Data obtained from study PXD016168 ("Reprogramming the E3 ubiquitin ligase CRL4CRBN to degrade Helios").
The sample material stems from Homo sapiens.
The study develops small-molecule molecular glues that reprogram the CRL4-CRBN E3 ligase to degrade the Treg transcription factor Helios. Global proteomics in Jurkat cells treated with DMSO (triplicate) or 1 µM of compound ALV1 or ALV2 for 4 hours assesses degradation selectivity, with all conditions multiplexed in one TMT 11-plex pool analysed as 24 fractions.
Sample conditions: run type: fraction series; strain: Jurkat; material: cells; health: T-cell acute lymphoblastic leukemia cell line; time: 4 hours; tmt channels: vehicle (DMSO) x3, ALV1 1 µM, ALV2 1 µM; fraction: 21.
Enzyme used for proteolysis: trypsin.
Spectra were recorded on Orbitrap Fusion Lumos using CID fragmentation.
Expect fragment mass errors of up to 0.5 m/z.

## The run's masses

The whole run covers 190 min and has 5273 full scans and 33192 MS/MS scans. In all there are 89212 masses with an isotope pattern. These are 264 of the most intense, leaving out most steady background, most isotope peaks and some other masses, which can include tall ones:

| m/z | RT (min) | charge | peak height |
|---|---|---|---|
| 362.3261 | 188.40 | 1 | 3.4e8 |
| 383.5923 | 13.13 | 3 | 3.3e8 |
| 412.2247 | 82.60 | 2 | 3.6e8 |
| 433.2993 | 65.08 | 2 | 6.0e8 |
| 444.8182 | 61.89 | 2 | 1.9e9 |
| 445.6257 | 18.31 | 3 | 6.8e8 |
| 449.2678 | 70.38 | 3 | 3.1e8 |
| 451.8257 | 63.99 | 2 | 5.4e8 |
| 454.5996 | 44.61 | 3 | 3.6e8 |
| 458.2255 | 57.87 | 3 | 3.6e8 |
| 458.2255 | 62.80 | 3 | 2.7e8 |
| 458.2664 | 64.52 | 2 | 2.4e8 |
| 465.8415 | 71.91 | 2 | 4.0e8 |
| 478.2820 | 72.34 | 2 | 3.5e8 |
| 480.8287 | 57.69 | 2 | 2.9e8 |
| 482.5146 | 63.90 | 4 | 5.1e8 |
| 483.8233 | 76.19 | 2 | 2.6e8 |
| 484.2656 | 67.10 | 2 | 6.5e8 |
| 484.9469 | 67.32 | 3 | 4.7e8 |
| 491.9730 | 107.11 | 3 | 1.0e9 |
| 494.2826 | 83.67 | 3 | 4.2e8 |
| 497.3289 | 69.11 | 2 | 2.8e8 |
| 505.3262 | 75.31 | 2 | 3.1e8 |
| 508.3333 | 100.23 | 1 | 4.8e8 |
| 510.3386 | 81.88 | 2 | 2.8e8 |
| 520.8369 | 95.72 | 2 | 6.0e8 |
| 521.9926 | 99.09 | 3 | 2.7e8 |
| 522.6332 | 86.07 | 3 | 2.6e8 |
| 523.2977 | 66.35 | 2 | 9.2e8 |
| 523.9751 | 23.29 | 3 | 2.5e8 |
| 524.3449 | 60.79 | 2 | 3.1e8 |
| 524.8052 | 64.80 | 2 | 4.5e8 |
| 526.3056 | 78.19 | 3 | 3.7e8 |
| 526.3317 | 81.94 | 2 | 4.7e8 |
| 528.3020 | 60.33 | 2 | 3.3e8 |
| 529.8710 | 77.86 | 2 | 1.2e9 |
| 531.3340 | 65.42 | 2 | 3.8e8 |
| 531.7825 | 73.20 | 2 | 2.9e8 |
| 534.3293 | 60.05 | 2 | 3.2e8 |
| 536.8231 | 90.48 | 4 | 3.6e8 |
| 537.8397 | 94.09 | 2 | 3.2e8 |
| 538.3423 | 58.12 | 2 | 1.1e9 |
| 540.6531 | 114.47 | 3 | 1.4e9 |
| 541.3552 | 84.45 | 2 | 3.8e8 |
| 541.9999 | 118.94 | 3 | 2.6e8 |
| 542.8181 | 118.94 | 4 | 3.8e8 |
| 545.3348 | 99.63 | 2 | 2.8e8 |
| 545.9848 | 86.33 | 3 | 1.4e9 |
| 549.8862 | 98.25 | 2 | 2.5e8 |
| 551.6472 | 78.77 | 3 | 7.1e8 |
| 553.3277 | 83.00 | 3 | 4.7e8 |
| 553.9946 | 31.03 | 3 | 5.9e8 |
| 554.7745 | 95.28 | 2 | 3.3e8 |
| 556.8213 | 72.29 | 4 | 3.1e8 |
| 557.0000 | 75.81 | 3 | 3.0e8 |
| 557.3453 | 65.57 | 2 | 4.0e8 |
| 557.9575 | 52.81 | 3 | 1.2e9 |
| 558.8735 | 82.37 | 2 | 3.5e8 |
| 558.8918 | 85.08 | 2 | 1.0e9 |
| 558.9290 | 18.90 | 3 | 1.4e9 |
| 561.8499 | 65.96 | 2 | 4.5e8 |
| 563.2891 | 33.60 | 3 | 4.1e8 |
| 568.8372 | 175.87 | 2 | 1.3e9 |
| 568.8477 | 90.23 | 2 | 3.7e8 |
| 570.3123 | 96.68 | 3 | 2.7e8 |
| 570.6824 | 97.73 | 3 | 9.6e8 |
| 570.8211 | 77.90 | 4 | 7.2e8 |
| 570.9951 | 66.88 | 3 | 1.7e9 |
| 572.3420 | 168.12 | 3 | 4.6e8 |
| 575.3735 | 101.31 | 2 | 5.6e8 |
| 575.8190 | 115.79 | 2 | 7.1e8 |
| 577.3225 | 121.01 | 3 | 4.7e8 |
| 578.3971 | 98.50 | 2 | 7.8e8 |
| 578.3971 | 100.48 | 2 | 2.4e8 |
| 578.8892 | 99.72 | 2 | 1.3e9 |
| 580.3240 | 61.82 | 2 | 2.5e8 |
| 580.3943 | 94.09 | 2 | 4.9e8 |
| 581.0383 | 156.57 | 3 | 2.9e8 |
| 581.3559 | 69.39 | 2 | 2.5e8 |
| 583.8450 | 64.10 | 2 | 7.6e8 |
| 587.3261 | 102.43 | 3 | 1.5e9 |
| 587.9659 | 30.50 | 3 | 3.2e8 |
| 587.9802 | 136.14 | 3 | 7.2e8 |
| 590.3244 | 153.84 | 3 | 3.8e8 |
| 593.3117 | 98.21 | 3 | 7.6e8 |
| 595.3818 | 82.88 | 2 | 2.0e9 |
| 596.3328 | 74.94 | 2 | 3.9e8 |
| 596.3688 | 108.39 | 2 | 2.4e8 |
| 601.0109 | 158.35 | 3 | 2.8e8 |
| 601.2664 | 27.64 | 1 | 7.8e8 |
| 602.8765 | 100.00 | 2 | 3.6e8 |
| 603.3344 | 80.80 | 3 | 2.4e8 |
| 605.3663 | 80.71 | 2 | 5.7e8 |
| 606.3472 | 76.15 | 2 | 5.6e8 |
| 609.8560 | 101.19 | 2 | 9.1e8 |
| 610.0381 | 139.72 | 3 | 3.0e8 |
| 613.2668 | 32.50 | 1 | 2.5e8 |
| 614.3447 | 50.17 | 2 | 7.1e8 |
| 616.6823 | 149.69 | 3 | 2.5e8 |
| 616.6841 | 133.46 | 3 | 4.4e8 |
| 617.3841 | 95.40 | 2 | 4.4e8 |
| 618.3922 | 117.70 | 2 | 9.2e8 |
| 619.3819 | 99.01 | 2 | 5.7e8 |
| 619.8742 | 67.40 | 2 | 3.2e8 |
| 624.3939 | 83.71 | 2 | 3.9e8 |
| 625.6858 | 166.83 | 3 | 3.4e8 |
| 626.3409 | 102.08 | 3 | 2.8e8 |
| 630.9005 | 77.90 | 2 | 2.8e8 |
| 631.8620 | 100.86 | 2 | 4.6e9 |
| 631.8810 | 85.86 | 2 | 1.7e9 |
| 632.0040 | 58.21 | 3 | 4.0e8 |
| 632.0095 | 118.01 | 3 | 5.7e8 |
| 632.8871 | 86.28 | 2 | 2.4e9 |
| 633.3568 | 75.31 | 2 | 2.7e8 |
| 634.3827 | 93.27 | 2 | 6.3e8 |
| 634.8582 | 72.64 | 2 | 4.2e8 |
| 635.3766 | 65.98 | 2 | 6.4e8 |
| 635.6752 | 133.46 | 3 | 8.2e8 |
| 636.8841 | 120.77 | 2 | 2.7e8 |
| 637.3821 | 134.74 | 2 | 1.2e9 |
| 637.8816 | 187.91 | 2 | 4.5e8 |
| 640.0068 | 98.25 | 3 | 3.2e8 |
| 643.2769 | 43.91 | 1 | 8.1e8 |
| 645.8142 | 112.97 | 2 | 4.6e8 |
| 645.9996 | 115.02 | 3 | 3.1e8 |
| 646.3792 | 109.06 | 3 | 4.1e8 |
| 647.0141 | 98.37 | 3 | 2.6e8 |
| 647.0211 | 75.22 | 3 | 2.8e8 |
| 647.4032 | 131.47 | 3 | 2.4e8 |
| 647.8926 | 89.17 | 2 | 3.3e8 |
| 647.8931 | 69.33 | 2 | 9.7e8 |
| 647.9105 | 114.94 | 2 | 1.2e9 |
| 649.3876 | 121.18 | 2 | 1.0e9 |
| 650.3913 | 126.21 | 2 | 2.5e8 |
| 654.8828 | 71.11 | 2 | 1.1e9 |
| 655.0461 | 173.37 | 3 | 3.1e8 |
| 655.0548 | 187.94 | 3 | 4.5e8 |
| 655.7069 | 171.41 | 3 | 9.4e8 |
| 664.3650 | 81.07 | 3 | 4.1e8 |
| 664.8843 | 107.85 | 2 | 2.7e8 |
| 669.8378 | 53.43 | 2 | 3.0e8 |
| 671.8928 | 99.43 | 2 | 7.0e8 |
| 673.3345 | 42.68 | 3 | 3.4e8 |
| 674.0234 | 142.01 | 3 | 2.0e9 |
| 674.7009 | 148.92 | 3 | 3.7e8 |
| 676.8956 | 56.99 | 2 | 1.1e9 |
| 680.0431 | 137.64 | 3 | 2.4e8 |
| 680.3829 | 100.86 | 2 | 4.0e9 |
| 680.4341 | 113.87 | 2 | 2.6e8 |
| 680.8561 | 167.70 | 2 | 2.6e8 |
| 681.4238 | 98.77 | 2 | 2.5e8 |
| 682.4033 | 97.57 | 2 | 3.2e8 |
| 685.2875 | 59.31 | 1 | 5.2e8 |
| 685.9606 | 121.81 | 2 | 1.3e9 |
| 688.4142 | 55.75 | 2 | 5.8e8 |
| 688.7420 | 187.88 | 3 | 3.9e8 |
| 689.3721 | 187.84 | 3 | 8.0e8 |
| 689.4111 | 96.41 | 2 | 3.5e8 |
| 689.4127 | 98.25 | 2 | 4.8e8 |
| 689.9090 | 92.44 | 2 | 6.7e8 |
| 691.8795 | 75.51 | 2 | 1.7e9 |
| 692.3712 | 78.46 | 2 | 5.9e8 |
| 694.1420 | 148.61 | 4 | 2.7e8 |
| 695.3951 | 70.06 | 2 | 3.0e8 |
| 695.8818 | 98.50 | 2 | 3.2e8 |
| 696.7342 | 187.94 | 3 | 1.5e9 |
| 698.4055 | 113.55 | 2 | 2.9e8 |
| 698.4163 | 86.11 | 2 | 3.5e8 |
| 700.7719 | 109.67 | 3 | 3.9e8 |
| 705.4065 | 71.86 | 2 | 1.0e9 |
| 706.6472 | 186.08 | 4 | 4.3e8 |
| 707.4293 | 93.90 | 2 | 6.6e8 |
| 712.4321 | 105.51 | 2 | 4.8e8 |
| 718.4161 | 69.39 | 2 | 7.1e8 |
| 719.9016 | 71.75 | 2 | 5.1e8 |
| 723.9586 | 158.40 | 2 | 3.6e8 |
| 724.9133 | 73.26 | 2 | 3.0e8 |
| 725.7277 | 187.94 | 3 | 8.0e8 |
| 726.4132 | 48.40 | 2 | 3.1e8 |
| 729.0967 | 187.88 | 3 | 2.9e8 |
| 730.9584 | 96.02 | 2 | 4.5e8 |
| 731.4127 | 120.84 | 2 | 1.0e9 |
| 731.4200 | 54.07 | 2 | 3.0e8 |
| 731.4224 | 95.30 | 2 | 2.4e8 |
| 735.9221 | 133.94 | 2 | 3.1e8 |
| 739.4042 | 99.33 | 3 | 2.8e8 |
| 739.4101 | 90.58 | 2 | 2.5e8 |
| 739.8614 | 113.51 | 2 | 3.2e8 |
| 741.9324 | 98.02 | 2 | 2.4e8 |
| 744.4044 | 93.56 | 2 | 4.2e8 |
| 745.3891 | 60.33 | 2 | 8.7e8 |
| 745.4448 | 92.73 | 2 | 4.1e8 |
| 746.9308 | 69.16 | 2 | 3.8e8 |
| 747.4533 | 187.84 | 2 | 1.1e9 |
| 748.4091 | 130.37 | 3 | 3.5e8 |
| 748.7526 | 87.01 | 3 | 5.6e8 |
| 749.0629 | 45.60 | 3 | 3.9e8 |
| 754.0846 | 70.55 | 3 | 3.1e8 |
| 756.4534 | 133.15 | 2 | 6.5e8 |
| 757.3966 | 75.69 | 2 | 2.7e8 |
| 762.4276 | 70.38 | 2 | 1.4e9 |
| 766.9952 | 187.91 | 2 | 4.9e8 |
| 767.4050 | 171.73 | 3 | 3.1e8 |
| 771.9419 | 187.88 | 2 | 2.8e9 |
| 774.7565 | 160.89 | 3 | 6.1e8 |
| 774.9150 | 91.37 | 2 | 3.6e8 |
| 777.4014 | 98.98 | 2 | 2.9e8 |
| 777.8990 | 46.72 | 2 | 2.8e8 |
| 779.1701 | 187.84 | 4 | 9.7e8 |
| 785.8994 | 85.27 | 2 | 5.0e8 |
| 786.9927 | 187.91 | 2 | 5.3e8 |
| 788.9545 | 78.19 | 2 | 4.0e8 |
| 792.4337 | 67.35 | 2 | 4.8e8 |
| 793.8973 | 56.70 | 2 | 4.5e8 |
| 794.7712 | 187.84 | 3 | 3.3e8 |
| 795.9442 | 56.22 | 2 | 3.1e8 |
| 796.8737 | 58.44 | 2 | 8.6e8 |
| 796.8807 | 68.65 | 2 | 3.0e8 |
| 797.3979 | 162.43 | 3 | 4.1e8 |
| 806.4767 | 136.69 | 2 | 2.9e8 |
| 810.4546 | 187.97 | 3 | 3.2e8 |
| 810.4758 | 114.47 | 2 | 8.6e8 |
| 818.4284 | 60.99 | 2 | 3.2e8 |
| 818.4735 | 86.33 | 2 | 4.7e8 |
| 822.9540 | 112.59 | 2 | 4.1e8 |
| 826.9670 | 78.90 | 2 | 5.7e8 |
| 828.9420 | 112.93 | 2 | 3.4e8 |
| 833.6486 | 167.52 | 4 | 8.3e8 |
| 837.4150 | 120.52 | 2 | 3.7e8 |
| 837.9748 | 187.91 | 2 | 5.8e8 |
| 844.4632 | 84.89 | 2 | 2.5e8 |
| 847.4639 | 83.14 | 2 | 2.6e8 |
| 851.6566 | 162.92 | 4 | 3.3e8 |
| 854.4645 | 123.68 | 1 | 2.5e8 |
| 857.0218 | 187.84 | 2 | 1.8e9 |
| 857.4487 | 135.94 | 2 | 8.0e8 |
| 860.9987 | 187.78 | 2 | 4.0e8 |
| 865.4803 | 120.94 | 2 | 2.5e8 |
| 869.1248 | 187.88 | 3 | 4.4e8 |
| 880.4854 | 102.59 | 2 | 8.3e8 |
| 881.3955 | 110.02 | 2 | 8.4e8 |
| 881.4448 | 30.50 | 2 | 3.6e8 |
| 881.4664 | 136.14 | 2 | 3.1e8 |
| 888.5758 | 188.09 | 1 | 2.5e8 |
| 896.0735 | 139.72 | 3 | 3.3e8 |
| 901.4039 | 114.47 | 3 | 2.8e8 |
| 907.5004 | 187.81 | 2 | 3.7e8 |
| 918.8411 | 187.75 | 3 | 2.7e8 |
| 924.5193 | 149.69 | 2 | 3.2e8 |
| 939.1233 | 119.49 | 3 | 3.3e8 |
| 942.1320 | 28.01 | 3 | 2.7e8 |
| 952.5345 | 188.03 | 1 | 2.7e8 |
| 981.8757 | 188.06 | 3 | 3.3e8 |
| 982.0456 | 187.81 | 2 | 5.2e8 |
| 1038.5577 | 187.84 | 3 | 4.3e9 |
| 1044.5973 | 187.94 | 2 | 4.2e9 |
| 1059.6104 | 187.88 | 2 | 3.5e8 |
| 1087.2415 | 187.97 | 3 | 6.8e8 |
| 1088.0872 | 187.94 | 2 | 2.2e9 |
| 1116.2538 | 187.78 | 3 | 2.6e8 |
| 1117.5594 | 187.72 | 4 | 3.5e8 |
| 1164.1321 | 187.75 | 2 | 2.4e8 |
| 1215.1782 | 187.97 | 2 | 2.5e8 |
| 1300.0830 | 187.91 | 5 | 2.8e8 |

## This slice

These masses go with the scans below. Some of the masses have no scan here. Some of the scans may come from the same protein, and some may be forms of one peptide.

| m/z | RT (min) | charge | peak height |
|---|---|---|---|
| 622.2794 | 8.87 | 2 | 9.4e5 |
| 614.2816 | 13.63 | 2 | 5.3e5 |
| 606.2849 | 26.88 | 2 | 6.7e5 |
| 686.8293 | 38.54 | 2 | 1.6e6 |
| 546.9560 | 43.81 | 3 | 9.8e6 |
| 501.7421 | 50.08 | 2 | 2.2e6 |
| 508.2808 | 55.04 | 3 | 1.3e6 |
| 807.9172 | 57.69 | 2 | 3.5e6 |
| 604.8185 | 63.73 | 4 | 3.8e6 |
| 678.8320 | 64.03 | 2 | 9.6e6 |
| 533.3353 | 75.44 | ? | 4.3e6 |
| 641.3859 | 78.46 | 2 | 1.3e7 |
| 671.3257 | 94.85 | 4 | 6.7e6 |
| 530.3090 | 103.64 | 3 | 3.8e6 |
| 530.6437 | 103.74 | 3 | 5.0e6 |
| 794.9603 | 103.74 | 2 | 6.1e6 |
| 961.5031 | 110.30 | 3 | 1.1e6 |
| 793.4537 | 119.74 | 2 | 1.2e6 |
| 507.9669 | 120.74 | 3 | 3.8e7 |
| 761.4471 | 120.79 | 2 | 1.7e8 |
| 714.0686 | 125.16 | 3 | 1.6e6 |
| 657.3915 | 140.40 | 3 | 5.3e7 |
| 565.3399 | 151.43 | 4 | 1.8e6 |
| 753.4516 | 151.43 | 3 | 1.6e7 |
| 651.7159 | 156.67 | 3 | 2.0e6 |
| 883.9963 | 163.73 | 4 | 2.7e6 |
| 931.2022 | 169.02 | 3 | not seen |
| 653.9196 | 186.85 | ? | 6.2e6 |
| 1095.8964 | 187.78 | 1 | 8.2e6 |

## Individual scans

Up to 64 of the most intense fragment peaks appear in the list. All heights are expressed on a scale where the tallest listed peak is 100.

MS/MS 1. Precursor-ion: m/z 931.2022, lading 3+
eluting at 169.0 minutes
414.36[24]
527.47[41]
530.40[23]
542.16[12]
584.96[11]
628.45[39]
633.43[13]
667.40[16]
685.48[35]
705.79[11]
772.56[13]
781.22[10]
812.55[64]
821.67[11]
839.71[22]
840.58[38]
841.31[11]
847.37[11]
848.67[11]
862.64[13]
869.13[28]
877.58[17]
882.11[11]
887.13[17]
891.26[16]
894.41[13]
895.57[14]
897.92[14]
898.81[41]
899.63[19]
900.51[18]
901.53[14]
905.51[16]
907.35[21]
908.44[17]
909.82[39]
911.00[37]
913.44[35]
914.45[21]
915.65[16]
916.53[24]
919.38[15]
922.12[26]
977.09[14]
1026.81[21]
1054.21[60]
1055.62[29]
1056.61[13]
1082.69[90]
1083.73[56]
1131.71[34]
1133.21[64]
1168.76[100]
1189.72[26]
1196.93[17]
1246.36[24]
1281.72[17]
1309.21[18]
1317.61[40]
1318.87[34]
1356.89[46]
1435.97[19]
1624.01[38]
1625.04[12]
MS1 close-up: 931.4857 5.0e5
Peaks accounted for:
- 414.36: b2
- 527.47: b3
- 530.40: y3
- 584.96: b10++
- 628.45: b4
- 685.48: b5
- 812.55: y14++
- 821.67: b7-H2O
- 839.71: b7
- 840.58: y6
- 869.13: y15++
- 1026.81: y8
- 1054.21: y19++
- 1055.62: b9
- 1056.61: b9 iso1
- 1082.69: y20++
- 1083.73: y9
- 1131.71: b21++
- 1133.21: y21++
- 1168.76: b10
- 1189.72: y22++
- 1196.93: y10
- 1246.36: y23++
- 1318.87: b12-H2O
- 1356.89: y11
- 1435.97: b13
- 1624.01: y14
- 1625.04: y14 iso1
Interpretation: [+229.1629]-ALLTGPGSELPAVC[+57.0215]IGVSPGRPGK[+229.1629]
Confidence in the match: 99%
Other possibilities: none
Source protein: Mitogen-activated protein kinase kinase kinase kinase 1 (MAP4K1, Q92918)

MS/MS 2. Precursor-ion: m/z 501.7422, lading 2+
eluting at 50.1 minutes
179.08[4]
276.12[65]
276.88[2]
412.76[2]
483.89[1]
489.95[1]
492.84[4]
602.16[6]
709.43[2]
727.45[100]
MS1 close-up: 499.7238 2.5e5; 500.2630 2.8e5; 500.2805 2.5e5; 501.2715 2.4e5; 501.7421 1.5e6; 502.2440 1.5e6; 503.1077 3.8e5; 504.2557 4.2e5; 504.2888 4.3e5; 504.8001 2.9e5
Peaks accounted for:
- 179.08: y1
- 276.12: y2
- 492.84: precursor-H2O++
- 709.43: b5-H2O
- 727.45: b5
Interpretation: [+229.1629]-DPDGLPC[+57.0215]
Confidence in the match: 65%
Other possibilities: none
Source protein: Tyrosine-protein kinase ZAP-70 (ZAP70, P43403), if the peptide is right

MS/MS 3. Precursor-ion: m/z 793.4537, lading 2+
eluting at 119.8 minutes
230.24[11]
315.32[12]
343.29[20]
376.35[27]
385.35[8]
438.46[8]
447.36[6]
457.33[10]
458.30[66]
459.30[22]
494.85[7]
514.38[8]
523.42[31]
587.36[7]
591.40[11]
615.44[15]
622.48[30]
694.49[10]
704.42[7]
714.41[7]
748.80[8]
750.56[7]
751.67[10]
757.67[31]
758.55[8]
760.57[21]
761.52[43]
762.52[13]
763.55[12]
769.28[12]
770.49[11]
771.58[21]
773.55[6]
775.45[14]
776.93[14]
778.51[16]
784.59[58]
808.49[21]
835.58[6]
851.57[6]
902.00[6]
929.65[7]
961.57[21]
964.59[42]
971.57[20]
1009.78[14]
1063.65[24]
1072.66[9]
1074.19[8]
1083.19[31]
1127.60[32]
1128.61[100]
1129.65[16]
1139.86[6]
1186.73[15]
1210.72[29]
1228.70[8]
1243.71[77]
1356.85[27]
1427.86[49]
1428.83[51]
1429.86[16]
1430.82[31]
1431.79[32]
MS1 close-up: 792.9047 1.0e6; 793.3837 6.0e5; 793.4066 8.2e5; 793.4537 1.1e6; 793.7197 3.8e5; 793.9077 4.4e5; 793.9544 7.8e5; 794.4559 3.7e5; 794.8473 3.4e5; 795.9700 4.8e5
Peaks accounted for:
- 315.32: a1
- 343.29: b1
- 376.35: y1
- 457.33: b3
- 514.38: b4
- 523.42: y2
- 587.36: a5
- 615.44: b5
- 622.48: y3
- 750.56: a6
- 751.67: y4
- 760.57: b6-H2O
- 778.51: b6
- 784.59: precursor-H2O++
- 808.49: y5
- 835.58: b7
- 964.59: b8
- 971.57: y6
- 1063.65: b9
- 1072.66: y7
- 1129.65: y8
- 1186.73: y9
- 1210.72: b10
- 1243.71: y10
Interpretation: [+229.1629]-LGGGTYGEVFK[+229.1629]
Confidence in the match: 99%
Other possibilities: none
Source protein: Mitogen-activated protein kinase kinase kinase kinase 1 (MAP4K1, Q92918)

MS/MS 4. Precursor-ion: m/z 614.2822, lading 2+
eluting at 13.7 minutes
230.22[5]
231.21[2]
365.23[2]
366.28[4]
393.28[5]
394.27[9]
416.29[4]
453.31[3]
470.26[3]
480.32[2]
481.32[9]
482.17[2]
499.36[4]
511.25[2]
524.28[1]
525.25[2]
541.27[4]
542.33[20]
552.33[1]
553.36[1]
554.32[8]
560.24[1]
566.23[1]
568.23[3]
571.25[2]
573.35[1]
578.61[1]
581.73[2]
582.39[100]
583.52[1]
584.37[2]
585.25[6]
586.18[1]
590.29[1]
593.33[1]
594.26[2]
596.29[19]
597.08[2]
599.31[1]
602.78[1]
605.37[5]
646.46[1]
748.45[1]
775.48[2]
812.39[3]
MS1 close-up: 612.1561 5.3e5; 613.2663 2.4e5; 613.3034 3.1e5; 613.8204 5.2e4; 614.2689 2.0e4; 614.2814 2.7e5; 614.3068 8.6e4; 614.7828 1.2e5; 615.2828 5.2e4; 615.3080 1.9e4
Peaks accounted for:
- 416.29: b2
- 453.31: y3
- 499.36: b3-H2O
- 582.39: y4
- 583.52: y4 iso1
- 605.37: precursor-H2O++
- 812.39: y6
Interpretation: [+229.1629]-ADTEEM[+15.9949]MR
Confidence in the match: 50%
Other possibilities: [+229.1629]-ADTEEMM[+15.9949]R (prob. 35%)
Same sequence; the site is what is uncertain.
Source protein: Tyrosine-protein kinase ZAP-70 (ZAP70, P43403)

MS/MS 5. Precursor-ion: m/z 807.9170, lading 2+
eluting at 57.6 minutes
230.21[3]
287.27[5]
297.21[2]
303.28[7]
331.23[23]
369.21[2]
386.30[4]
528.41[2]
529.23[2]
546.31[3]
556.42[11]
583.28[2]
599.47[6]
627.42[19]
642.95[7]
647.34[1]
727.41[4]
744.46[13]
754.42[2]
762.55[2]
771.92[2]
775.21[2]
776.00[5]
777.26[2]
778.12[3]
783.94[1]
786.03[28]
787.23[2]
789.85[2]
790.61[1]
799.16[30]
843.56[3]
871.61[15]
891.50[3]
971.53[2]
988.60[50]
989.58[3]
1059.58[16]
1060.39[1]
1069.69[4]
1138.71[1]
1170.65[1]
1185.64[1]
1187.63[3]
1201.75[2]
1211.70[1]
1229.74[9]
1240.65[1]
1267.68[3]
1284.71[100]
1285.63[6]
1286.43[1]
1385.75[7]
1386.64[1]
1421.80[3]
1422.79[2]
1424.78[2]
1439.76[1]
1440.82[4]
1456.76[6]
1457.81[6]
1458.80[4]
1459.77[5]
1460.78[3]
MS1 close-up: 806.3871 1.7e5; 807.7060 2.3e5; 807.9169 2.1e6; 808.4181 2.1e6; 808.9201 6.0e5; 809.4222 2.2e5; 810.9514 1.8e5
Peaks accounted for:
- 303.28: a1
- 331.23: b1
- 386.30: y3
- 546.31: y4
- 556.42: b3
- 599.47: a4
- 627.42: b4
- 642.95: y11++
- 647.34: y5
- 727.41: y6-NH3
- 744.46: y6
- 799.16: precursor-H2O++
- 843.56: a6
- 871.61: b6
- 891.50: y7
- 971.53: y8-NH3
- 988.60: y8
- 989.58: y8 iso1
- 1059.58: y9
- 1060.39: y9 iso1
- 1069.69: b8
- 1187.63: y10
- 1211.70: b9-H2O
- 1229.74: b9
- 1267.68: y11-NH3
- 1284.71: y11
- 1285.63: y11 iso1
- 1440.82: b11
Interpretation: [+229.1629]-TPQAPFPTC[+57.0215]PNR
Confidence in the match: 99%
Other possibilities: none
Source protein: Zinc finger and BTB domain-containing protein 21 (ZBTB21, Q9ULJ3)

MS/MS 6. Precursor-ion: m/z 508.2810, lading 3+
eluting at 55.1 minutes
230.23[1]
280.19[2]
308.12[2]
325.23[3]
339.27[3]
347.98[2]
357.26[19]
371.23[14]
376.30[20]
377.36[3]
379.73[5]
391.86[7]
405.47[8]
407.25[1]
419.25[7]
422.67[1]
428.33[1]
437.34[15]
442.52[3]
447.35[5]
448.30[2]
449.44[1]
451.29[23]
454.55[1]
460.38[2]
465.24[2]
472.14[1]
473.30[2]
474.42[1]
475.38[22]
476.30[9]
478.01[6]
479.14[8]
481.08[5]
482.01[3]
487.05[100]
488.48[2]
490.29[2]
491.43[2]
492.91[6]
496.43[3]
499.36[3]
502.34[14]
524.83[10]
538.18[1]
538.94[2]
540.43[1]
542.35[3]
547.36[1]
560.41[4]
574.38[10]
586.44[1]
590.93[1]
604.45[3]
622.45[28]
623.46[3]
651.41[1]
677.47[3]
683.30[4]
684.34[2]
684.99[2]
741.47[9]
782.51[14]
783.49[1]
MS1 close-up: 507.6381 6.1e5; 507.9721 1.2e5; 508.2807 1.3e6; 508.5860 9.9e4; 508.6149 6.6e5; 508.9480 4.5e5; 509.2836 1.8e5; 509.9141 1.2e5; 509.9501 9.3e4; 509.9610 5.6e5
Peaks accounted for:
- 371.23: b5++
- 376.30: y1
- 377.36: y1 iso1
- 391.86: y4++
- 451.29: b6++
- 475.38: y2
- 476.30: y2 iso1
- 502.34: precursor-H2O+++
- 524.83: b7++
- 574.38: b8++
- 622.45: y3
- 623.46: y3 iso1
- 741.47: b5
- 782.51: y4
- 783.49: y4 iso1
Interpretation: [+229.1629]-LGM[+15.9949]GHC[+57.0215]FVK[+229.1629]
Confidence in the match: 99%
Other possibilities: none
Source protein: RNA polymerase-associated protein CTR9 homolog (CTR9, Q6PD62)

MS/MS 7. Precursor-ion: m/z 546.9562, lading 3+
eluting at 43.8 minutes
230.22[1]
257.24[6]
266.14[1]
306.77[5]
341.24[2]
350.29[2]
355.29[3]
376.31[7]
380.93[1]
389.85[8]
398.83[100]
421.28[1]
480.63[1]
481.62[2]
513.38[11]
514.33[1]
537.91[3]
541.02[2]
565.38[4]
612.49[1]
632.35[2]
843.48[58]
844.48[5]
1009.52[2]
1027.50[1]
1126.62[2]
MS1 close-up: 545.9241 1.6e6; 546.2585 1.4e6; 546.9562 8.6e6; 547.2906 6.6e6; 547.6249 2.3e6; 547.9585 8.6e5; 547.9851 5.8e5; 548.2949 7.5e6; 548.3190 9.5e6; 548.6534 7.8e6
Peaks accounted for:
- 257.24: y2++
- 306.77: y3++
- 350.29: y4++
- 376.31: y1
- 389.85: y5-H2O++
- 398.83: y5++
- 513.38: y2
- 514.33: y2 iso1
- 537.91: y7++
- 565.38: b3
- 612.49: y3
- 843.48: b5
- 844.48: b5 iso1
- 1027.50: b7
- 1126.62: b8
Interpretation: [+229.1629]-YGDYDPSVHK[+229.1629]
Confidence in the match: 99%
Other possibilities: none
Source protein: Merlin (NF2, P35240)

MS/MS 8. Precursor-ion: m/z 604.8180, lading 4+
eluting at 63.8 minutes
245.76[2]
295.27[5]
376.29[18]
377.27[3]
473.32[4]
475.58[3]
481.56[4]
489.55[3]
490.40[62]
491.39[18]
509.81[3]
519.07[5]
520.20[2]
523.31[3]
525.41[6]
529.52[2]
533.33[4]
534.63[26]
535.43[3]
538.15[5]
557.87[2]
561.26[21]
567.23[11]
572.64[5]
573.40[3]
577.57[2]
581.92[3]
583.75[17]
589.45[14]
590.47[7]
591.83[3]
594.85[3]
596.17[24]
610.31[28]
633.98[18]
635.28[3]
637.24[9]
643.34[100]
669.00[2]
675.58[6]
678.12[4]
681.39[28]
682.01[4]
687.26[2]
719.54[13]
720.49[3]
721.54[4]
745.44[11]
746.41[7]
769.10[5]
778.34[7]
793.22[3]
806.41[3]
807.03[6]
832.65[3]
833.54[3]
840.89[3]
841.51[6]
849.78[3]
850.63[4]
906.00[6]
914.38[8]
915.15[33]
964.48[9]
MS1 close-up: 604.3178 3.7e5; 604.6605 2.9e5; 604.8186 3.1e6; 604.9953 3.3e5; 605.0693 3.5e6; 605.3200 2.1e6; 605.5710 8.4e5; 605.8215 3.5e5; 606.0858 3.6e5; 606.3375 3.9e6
Peaks accounted for:
- 376.29: y1
- 377.27: y1 iso1
- 473.32: y2-NH3
- 490.40: y2
- 491.39: y2 iso1
- 533.33: a3
- 561.26: b3
- 589.45: y3
- 590.47: y3 iso1
- 610.31: b15+++
- 643.34: b16+++
- 681.39: b17+++
- 719.54: y11++ or b5
- 721.54: b11++
- 806.41: b13++
- 914.38: b15++
Interpretation: [+229.1629]-SEDSALFTHHSLGSEVNK[+229.1629]
Confidence in the match: 99%
Other possibilities: none
Source protein: DNA endonuclease RBBP8 (RBBP8, Q99708)

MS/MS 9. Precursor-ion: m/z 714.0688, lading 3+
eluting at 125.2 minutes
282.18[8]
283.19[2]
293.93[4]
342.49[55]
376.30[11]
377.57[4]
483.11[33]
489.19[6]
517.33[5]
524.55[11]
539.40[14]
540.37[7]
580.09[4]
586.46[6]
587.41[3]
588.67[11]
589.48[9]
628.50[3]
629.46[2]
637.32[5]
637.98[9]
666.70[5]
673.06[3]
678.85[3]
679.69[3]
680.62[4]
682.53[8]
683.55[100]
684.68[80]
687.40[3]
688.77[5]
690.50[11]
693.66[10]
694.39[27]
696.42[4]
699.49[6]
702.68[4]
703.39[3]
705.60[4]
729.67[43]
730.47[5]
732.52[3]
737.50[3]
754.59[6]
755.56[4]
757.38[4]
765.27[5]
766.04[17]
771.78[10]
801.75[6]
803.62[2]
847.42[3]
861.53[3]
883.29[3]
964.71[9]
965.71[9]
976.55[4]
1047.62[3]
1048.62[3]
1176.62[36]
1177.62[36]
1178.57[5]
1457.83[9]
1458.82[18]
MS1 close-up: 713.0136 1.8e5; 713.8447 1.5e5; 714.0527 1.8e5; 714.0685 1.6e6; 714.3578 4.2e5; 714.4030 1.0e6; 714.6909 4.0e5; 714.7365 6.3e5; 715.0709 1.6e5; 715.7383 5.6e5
Peaks accounted for:
- 293.93: y3++
- 342.49: y4++
- 376.30: y1
- 483.11: y7++
- 517.33: b3
- 524.55: b9++
- 586.46: y3
- 587.41: y3 iso1
- 637.32: b11++
- 683.55: y4
- 729.67: b13++
- 732.52: b6
- 737.50: y5-NH3
- 754.59: y5
- 803.62: y14-H2O++
- 861.53: b7
- 964.71: y7
- 976.55: b8
- 1047.62: b9
- 1176.62: b10
- 1457.83: b13
Interpretation: [+229.1629]-SSIAGSEDAEPLAPPIK[+229.1629]
Confidence in the match: 99%
Other possibilities: none
Source protein: Histone-lysine N-methyltransferase 2A (KMT2A, Q03164)

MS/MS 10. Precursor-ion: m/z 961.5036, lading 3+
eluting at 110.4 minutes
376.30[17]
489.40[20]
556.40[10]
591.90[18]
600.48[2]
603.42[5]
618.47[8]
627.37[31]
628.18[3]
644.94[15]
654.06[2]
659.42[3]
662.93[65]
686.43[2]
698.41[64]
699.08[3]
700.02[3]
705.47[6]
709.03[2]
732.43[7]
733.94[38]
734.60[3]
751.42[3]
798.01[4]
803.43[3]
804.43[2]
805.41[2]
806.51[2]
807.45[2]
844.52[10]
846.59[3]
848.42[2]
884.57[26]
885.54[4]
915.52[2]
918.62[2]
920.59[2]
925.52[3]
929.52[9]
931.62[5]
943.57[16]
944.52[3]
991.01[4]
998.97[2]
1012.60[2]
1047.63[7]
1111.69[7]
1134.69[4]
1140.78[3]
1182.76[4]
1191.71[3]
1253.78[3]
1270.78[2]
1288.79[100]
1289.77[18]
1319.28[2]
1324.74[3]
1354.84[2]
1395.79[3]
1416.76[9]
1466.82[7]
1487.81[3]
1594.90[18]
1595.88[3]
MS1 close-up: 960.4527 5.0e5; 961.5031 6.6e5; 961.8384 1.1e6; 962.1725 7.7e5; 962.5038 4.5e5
Peaks accounted for:
- 556.40: b11++
- 591.90: b12++
- 603.42: y6
- 627.37: b13++
- 644.94: y13++
- 662.93: b14++
- 686.43: b6
- 698.41: b15++
- 709.03: y14++
- 733.94: b16++
- 798.01: b17++
- 806.51: y17-H2O++
- 844.52: b8
- 846.59: b18++
- 884.57: y9
- 885.54: y9 iso1
- 918.62: b20++
- 1012.60: b10
- 1047.63: y10
- 1111.69: b11
- 1134.69: y11
- 1140.78: b24++
- 1182.76: b12
- 1191.71: y12
- 1253.78: b13
- 1270.78: y13-H2O
- 1288.79: y13
- 1289.77: y13 iso1
- 1319.28: b28++
- 1324.74: b14
- 1395.79: b15
- 1416.76: y14
- 1466.82: b16
- 1487.81: y15
- 1594.90: b17
- 1595.88: b17 iso1
Interpretation: [+229.1629]-ASGPSGSAPAVAAAAAQPGSYPALSAQAAR
Confidence in the match: 99%
Other possibilities: none
Source protein: Acetyl-coenzyme A synthetase 2-like, mitochondrial (ACSS1, Q9NUB1)

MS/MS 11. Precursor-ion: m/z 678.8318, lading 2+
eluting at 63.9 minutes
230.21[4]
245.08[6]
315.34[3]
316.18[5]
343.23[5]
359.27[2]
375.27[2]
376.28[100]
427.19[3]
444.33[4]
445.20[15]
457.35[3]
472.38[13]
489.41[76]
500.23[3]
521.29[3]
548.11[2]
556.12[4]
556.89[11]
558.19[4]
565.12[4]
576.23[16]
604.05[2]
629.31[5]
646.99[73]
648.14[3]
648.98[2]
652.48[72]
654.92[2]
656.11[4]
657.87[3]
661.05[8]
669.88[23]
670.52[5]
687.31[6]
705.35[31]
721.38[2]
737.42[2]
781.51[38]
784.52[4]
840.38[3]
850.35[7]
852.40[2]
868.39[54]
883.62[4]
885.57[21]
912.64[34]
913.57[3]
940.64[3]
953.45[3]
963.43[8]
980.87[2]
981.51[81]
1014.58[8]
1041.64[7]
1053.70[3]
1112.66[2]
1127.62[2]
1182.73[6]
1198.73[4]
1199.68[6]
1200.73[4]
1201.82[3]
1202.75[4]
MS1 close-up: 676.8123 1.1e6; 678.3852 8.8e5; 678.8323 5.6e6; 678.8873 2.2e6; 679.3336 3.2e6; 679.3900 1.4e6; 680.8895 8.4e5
Peaks accounted for:
- 245.08: b2
- 316.18: b3
- 359.27: y1-NH3
- 376.28: y1
- 427.19: b4-H2O
- 445.20: b4
- 472.38: y2-NH3
- 489.41: y2
- 521.29: y6++
- 556.89: y7++
- 558.19: b5-H2O
- 576.23: b5
- 652.48: y3
- 669.88: precursor-H2O++
- 687.31: b6-H2O
- 705.35: b6
- 781.51: y4
- 840.38: a7
- 850.35: b7-H2O
- 868.39: b7
- 912.64: y5
- 913.57: y5 iso1
- 953.45: a8
- 963.43: b8-H2O
- 981.51: b8
- 1041.64: y6
- 1112.66: y7
Interpretation: DEAEMEYLK[+229.1629]
Confidence in the match: 99%
Other possibilities: none
Source protein: Merlin (NF2, P35240)

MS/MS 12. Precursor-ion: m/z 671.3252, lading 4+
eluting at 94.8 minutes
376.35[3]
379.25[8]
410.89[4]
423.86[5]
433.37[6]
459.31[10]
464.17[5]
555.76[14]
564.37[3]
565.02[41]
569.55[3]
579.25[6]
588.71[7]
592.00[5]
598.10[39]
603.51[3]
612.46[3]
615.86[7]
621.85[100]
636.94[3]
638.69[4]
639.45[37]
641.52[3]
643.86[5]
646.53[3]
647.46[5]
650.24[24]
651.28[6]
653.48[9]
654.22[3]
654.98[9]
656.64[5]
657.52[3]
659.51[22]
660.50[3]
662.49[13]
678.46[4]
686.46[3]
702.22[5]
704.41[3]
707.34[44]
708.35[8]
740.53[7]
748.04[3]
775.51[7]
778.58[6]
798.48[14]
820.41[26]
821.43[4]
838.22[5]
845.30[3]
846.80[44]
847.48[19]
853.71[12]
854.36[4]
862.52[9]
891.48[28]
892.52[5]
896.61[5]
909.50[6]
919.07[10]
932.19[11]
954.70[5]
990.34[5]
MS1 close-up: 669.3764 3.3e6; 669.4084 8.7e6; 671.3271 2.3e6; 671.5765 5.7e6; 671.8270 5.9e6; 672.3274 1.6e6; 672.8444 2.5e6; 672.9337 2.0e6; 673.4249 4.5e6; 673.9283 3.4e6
Peaks accounted for:
- 464.17: y3
- 565.02: b13+++
- 579.25: y4
- 598.10: b14+++
- 603.51: b3
- 621.85: y11++
- 650.24: y5
- 651.28: y5 iso1
- 659.51: b16+++
- 686.46: b4-H2O
- 704.41: b4
- 707.34: y6
- 708.35: y6 iso1
- 775.51: b5
- 798.48: y14++
- 820.41: y7
- 821.43: y7 iso1
- 846.80: b13++
- 862.52: y15++
- 891.48: y8
- 892.52: y8 iso1
- 896.61: b14++
- 919.07: y16++
- 932.19: b15++
Interpretation: [+229.1629]-EMLTAALQTDHDHVAIGADC[+57.0215]ER
Confidence in the match: 99%
Other possibilities: none
Source protein: Transcription elongation factor A protein 2 (TCEA2, Q15560)

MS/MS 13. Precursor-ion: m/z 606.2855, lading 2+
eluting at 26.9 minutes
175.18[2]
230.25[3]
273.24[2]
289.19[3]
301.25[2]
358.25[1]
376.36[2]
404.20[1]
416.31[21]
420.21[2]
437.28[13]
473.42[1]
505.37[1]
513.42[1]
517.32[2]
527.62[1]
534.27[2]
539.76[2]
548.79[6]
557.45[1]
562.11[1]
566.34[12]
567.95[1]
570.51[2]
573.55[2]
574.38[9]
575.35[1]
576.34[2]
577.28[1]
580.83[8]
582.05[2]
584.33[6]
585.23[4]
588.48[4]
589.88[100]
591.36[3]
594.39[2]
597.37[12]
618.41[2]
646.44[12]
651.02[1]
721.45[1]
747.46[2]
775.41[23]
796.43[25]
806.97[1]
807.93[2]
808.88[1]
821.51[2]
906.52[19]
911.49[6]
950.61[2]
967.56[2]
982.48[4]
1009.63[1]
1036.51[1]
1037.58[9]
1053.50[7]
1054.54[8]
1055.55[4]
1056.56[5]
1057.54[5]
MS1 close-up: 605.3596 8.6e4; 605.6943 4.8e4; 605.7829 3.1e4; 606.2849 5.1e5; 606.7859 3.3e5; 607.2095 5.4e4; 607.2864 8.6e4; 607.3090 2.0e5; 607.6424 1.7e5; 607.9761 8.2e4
Peaks accounted for:
- 289.19: y2-NH3
- 301.25: b1
- 416.31: b2
- 437.28: y3
- 517.32: b3
- 566.34: y4
- 597.37: precursor-H2O++
- 646.44: b4
- 747.46: a5
- 775.41: b5
- 796.43: y6
- 906.52: b6
- 911.49: y7
- 1037.58: b7
Interpretation: [+229.1629]-ADTEEMMR
Confidence in the match: 99%
Other possibilities: none
Source protein: Tyrosine-protein kinase ZAP-70 (ZAP70, P43403)

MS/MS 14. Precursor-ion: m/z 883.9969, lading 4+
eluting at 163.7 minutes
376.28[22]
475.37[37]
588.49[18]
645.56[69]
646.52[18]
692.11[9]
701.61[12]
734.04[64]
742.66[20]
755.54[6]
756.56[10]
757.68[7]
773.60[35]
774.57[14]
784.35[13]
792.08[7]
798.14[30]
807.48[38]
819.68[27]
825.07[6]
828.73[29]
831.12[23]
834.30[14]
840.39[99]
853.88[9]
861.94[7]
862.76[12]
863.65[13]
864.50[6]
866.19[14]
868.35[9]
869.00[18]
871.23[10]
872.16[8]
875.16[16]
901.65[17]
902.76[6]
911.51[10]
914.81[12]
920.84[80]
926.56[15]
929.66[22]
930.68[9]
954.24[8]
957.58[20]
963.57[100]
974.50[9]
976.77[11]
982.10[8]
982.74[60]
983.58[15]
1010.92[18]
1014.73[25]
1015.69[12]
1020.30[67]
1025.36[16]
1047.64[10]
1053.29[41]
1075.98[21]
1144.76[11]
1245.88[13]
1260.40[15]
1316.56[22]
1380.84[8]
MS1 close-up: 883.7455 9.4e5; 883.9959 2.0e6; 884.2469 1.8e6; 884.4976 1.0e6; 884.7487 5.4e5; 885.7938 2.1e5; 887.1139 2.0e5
Peaks accounted for: no assignments
Interpretation: no reliable match

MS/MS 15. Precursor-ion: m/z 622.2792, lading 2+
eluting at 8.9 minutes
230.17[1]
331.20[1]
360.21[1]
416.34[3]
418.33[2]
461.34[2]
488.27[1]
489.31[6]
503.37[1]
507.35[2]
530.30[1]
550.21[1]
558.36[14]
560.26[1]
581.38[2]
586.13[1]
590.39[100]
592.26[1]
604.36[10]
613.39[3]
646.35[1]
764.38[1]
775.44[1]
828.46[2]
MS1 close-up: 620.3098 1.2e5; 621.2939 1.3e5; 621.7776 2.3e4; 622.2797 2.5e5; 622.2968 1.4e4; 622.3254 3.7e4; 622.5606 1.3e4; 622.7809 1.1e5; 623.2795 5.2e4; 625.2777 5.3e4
Peaks accounted for:
- 416.34: b2
- 489.31: a3
- 581.38: y4-NH3
- 613.39: precursor-H2O++
Interpretation: [+229.1629]-ADTEEM[+15.9949]M[+15.9949]R
Confidence in the match: 90%
Other possibilities: none
Source protein: Tyrosine-protein kinase ZAP-70 (ZAP70, P43403)

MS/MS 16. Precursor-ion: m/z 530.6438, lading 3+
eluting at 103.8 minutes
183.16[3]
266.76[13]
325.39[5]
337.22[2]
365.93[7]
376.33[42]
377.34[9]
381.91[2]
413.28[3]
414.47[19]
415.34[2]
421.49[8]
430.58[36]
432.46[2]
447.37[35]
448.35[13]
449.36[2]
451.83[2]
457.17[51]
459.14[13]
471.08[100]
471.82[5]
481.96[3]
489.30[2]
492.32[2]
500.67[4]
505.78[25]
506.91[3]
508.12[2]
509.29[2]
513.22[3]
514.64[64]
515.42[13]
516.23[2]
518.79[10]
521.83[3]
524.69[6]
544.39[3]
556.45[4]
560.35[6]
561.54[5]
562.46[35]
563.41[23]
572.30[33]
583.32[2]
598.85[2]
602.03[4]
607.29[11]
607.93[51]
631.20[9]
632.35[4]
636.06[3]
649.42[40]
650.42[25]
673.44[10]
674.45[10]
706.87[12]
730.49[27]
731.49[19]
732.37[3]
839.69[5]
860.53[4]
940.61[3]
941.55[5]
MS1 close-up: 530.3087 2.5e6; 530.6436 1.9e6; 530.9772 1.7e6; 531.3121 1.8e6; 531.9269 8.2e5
Peaks accounted for:
- 325.39: y4++
- 365.93: b5++
- 376.33: y1
- 377.34: y1 iso1
- 381.91: y5++
- 414.47: b6++
- 430.58: y6++
- 447.37: y2
- 448.35: y2 iso1
- 459.14: y7++
- 471.08: b7++
- 514.64: b8++
- 544.39: y3-H2O
- 560.35: b3
- 562.46: y3
- 572.30: b9++
- 607.29: b10++
- 649.42: y4
- 673.44: b4
- 730.49: b5
- 940.61: b7
Interpretation: [+229.1629]-MAQLGPISDAK[+229.1629] picked at isotope +1
Confidence in the match: 99%
Other possibilities: none
Source protein: Integrator complex subunit 14 (INTS14, Q96SY0)

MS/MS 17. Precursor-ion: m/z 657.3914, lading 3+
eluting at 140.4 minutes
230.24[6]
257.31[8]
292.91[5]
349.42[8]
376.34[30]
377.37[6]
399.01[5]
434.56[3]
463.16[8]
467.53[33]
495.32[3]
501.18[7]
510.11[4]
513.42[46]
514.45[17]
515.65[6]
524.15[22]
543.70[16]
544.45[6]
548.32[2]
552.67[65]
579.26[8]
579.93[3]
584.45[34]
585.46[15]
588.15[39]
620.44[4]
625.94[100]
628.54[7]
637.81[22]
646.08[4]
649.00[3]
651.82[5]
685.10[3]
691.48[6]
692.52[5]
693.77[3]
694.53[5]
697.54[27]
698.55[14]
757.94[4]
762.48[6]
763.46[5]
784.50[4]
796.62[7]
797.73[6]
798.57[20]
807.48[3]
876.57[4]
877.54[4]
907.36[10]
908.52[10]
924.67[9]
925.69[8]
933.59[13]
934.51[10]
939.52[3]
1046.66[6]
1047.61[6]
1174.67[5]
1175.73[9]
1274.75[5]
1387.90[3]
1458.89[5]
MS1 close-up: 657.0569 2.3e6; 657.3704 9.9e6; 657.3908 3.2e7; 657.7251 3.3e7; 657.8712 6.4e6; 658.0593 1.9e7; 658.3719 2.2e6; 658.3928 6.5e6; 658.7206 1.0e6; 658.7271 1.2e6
Peaks accounted for:
- 257.31: y2++
- 292.91: y3++
- 349.42: y4++
- 376.34: y1
- 377.37: y1 iso1
- 399.01: y5++
- 434.56: y6++
- 467.53: b7++
- 495.32: y2-H2O
- 513.42: y2
- 514.45: y2 iso1
- 524.15: b8++
- 552.67: b9++
- 584.45: y3
- 585.46: y3 iso1
- 588.15: b10++
- 620.44: b3
- 628.54: b11-H2O++
- 637.81: b11++
- 685.10: b12-H2O++
- 691.48: b4
- 697.54: y4
- 698.55: y4 iso1
- 762.48: b5
- 796.62: y5
- 876.57: b6
- 924.67: y7
- 933.59: b7
- 934.51: b7 iso1
- 1046.66: b8
- 1174.67: b10
Interpretation: [+229.1629]-NLYAANGIGAVLAHK[+229.1629]
Confidence in the match: 99%
Other possibilities: none
Source protein: RNA polymerase-associated protein CTR9 homolog (CTR9, Q6PD62)

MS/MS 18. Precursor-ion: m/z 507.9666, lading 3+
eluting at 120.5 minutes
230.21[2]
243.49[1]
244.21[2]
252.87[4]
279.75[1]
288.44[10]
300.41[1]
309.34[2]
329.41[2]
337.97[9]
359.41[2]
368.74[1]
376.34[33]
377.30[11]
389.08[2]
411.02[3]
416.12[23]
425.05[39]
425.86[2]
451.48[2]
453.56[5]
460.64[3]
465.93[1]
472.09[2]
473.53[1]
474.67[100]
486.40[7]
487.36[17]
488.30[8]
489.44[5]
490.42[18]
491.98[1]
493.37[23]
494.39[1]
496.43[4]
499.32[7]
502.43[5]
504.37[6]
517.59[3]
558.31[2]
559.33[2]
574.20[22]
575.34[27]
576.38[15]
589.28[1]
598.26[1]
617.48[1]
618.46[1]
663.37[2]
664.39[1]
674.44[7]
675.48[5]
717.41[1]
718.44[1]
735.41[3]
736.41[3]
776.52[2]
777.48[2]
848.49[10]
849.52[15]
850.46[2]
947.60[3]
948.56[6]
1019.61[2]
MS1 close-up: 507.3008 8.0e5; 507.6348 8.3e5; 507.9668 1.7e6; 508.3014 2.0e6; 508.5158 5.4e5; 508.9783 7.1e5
Peaks accounted for:
- 252.87: y2++
- 288.44: y3++
- 337.97: y4++
- 376.34: y1
- 425.05: b5++
- 474.67: b6++
- 486.40: y2-H2O
- 487.36: y2-NH3
- 504.37: y2
- 558.31: y3-NH3
- 574.20: b8++
- 575.34: y3
- 674.44: y4
- 735.41: b4
- 848.49: b5
- 947.60: b6
Interpretation: [+229.1629]-FPC[+57.0215]TLVAQK[+229.1629]
Confidence in the match: 99%
Other possibilities: none
Source protein: Inosine triphosphate pyrophosphatase (ITPA, Q9BY32)

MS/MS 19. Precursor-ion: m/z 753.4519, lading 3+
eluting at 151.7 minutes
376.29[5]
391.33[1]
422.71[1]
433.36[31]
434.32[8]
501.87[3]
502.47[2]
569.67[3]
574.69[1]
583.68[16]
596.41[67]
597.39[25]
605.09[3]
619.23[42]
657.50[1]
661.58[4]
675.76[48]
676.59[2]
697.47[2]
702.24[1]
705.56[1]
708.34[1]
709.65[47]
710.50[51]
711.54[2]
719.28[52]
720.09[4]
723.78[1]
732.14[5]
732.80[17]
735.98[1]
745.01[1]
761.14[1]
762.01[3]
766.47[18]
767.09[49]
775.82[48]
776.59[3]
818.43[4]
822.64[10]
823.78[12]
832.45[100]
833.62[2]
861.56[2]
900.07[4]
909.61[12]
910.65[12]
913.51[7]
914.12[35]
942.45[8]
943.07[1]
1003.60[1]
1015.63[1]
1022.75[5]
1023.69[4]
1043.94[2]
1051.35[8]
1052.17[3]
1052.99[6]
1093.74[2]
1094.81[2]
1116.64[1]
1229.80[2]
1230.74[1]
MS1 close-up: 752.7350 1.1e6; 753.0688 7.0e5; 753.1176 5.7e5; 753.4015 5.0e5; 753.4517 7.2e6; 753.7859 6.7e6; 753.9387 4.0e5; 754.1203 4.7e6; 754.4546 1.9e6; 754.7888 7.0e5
Peaks accounted for:
- 376.29: y1
- 433.36: y2
- 434.32: y2 iso1
- 501.87: b5++
- 583.68: b6++
- 596.41: y3
- 597.39: y3 iso1
- 619.23: b7++
- 675.76: b8++
- 709.65: y4
- 719.28: b9++
- 766.47: b10-H2O++
- 775.82: b10++
- 822.64: y5
- 832.45: b11++
- 909.61: y6
- 913.51: b12++
- 942.45: b13++
- 1022.75: y7
- 1093.74: y8
Interpretation: [+229.1629]-K[+229.1629]EQGTYALSLIYGK[+229.1629]
Confidence in the match: 99%
Other possibilities: none
Source protein: Tyrosine-protein kinase ZAP-70 (ZAP70, P43403)

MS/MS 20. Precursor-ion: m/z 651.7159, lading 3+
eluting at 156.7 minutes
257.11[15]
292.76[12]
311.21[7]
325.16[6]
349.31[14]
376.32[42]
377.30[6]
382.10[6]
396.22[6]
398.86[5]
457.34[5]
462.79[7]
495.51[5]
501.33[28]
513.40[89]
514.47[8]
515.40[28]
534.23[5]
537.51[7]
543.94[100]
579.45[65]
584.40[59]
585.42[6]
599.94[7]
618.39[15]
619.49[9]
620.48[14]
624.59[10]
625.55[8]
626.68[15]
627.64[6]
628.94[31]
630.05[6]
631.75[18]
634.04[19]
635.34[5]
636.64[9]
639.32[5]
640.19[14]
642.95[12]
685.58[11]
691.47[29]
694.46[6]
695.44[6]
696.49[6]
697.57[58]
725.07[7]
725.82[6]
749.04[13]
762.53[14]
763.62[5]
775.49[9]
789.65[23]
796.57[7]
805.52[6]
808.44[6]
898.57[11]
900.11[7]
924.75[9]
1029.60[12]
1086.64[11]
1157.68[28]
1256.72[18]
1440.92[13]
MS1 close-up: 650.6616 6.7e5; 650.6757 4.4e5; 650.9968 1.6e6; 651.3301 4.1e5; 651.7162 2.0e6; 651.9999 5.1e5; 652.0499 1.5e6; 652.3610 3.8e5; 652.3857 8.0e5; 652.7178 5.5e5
Relative to scan 17, this peptide measures about 17.03 Da lighter. Recurring here: that scan's y2, y3, y3++, y4, y4++, y5, y5++ and y7. Moved by the same mass, divided by the ion's charge: that scan's b8 to 1029.60, b8++ to 515.40, b9++ to 543.94, b10 to 1157.68, b10++ to 579.45.
Peaks accounted for:
- 292.76: y3++
- 349.31: y4++
- 376.32: y1
- 377.30: y1 iso1
- 398.86: y5++
- 457.34: b2
- 462.79: y7++
- 513.40: y2
- 514.47: y2 iso1
- 515.40: b8++
- 537.51: y14+++
- 543.94: b9++
- 579.45: b10++
- 584.40: y3
- 585.42: y3 iso1
- 620.48: b3
- 628.94: b11++
- 631.75: y11++
- 685.58: b12++
- 691.47: b4
- 697.57: y4
- 749.04: y13++
- 762.53: b5
- 763.62: b5 iso1
- 789.65: b14++
- 796.57: y5
- 805.52: y14++
- 898.57: b7-H2O
- 924.75: y7
- 1029.60: b8
- 1086.64: b9
- 1157.68: b10
- 1256.72: b11
- 1440.92: b13
Interpretation: [+229.1629]-NLYAAN[-17.0265]GIGAVLAHK[+229.1629]
Confidence in the match: 70%
Other possibilities: none
Source protein: RNA polymerase-associated protein CTR9 homolog (CTR9, Q6PD62), if the peptide is right

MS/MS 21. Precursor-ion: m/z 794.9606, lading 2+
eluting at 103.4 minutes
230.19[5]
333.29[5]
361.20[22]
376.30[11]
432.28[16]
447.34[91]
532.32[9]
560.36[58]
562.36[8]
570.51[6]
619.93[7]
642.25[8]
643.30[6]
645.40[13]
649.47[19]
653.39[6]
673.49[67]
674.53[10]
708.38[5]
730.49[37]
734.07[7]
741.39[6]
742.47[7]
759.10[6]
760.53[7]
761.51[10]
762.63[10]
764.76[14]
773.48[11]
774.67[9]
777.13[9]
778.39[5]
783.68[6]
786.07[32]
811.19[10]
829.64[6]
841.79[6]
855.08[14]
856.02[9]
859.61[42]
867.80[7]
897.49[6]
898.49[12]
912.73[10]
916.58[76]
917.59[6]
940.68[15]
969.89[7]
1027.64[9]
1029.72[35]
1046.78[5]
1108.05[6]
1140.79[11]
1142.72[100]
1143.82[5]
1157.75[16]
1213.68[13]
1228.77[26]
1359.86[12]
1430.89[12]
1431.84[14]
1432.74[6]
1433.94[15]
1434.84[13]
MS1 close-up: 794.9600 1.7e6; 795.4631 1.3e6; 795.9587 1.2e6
Peaks accounted for:
- 333.29: a1
- 361.20: b1
- 376.30: y1
- 432.28: b2
- 447.34: y2
- 532.32: a3
- 560.36: b3
- 562.36: y3
- 570.51: y9-H2O++
- 645.40: a4
- 649.47: y4
- 673.49: b4
- 674.53: b4 iso1
- 730.49: b5
- 762.63: y5
- 786.07: precursor-H2O++
- 859.61: y6
- 916.58: y7
- 917.59: y7 iso1
- 940.68: b7
- 1027.64: b8
- 1029.72: y8
- 1140.79: y9-NH3
- 1142.72: b9
- 1143.82: b9 iso1
- 1157.75: y9
- 1213.68: b10
- 1228.77: y10
Interpretation: [+229.1629]-MAQLGPISDAK[+229.1629]
Confidence in the match: 99%
Other possibilities: none
Source protein: Integrator complex subunit 14 (INTS14, Q96SY0)

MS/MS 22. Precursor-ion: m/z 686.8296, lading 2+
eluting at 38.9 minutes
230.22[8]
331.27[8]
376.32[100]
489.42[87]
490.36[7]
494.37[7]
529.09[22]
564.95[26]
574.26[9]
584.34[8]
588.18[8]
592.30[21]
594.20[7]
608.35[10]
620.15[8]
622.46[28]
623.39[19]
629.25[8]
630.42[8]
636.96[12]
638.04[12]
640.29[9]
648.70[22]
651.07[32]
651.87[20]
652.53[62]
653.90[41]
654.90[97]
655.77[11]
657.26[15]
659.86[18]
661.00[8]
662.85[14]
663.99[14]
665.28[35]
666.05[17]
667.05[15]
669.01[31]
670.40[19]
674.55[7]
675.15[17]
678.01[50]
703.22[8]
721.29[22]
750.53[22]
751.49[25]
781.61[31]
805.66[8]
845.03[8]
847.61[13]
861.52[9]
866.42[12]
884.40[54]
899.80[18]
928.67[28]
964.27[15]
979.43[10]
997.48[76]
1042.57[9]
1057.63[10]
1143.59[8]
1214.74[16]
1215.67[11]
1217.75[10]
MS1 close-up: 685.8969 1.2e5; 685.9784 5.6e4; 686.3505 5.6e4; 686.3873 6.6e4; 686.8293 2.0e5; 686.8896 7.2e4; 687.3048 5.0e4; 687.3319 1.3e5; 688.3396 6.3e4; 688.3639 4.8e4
Compared with scan 11, the neutral mass is about 16.00 Da heavier. Recurring here: that scan's y1, y2, y3 and y4. Moved by the same mass: that scan's b5 to 592.30, b6 to 721.29, b7 to 884.40, b8 to 997.48, y5 to 928.67.
Peaks accounted for:
- 376.32: y1
- 489.42: y2
- 490.36: y2 iso1
- 564.95: y7++
- 574.26: b5-H2O
- 592.30: b5
- 652.53: y3
- 678.01: precursor-H2O++
- 703.22: b6-H2O
- 721.29: b6
- 781.61: y4
- 866.42: b7-H2O
- 884.40: b7
- 928.67: y5
- 979.43: b8-H2O
- 997.48: b8
- 1057.63: y6
Interpretation: DEAEM[+15.9949]EYLK[+229.1629]
Confidence in the match: 99%
Other possibilities: none
Source protein: Merlin (NF2, P35240)

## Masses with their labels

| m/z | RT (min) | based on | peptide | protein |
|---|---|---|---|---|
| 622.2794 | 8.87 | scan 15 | [+229.1629]-ADTEEM[+15.9949]M[+15.9949]R | ZAP70 |
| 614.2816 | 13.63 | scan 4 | [+229.1629]-ADTEEM[+15.9949]MR (site uncertain) | ZAP70 |
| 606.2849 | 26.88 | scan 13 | [+229.1629]-ADTEEMMR | ZAP70 |
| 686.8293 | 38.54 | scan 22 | DEAEM[+15.9949]EYLK[+229.1629] | NF2 |
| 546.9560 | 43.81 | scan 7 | [+229.1629]-YGDYDPSVHK[+229.1629] | NF2 |
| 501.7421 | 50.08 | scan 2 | [+229.1629]-DPDGLPC[+57.0215] (uncertain) | ZAP70, if the peptide is right |
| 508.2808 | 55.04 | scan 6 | [+229.1629]-LGM[+15.9949]GHC[+57.0215]FVK[+229.1629] | CTR9 |
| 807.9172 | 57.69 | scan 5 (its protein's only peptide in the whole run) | [+229.1629]-TPQAPFPTC[+57.0215]PNR | ZBTB21 (rests on one peptide) |
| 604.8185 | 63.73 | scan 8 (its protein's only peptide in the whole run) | [+229.1629]-SEDSALFTHHSLGSEVNK[+229.1629] | RBBP8 (rests on one peptide) |
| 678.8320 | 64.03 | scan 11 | DEAEMEYLK[+229.1629] | NF2 |
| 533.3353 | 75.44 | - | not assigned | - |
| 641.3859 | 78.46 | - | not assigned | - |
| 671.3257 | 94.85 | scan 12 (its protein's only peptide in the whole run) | [+229.1629]-EMLTAALQTDHDHVAIGADC[+57.0215]ER | TCEA2 (rests on one peptide) |
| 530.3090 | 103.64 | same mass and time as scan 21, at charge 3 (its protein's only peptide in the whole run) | [+229.1629]-MAQLGPISDAK[+229.1629] | INTS14 (rests on one peptide) |
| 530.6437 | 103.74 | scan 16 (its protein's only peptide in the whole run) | [+229.1629]-MAQLGPISDAK[+229.1629] picked at isotope +1 | INTS14 (rests on one peptide) |
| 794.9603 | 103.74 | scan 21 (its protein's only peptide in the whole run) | [+229.1629]-MAQLGPISDAK[+229.1629] | INTS14 (rests on one peptide) |
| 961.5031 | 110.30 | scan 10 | [+229.1629]-ASGPSGSAPAVAAAAAQPGSYPALSAQAAR | ACSS1 |
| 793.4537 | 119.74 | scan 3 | [+229.1629]-LGGGTYGEVFK[+229.1629] | MAP4K1 |
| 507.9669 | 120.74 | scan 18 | [+229.1629]-FPC[+57.0215]TLVAQK[+229.1629] | ITPA |
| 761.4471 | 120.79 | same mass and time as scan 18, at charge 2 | [+229.1629]-FPC[+57.0215]TLVAQK[+229.1629] | ITPA |
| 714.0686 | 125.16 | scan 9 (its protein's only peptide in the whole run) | [+229.1629]-SSIAGSEDAEPLAPPIK[+229.1629] | KMT2A (rests on one peptide) |
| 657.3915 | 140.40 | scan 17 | [+229.1629]-NLYAANGIGAVLAHK[+229.1629] | CTR9 |
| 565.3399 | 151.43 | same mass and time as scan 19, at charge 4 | [+229.1629]-K[+229.1629]EQGTYALSLIYGK[+229.1629] | ZAP70 |
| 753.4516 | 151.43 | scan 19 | [+229.1629]-K[+229.1629]EQGTYALSLIYGK[+229.1629] | ZAP70 |
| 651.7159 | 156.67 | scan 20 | [+229.1629]-NLYAAN[-17.0265]GIGAVLAHK[+229.1629] (uncertain) | CTR9, if the peptide is right |
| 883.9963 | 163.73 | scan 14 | not assigned | - |
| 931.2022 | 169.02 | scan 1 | [+229.1629]-ALLTGPGSELPAVC[+57.0215]IGVSPGRPGK[+229.1629] | MAP4K1 |
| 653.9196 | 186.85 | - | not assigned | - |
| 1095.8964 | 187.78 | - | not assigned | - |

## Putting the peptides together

- Scans 1 and 3: 2 peptides of Mitogen-activated protein kinase kinase kinase kinase 1 (MAP4K1, Q92918). These scans cover residues 23-33 and 661-684 of its 833 residues.
- Scans 4, 13, 15 and 19: 2 peptides of Tyrosine-protein kinase ZAP-70 (ZAP70, P43403). These scans cover residues 193-206 and 378-385 of its 619 residues. Scan 2 may belong here too.
- Scans 6 and 17: 2 peptides of RNA polymerase-associated protein CTR9 homolog (CTR9, Q6PD62). These scans cover residues 202-210 and 646-660 of its 1173 residues. Scan 20 may belong here too.
- Scans 7, 11 and 22: 2 peptides of Merlin (NF2, P35240). These scans cover residues 150-159 and 201-209 of its 595 residues.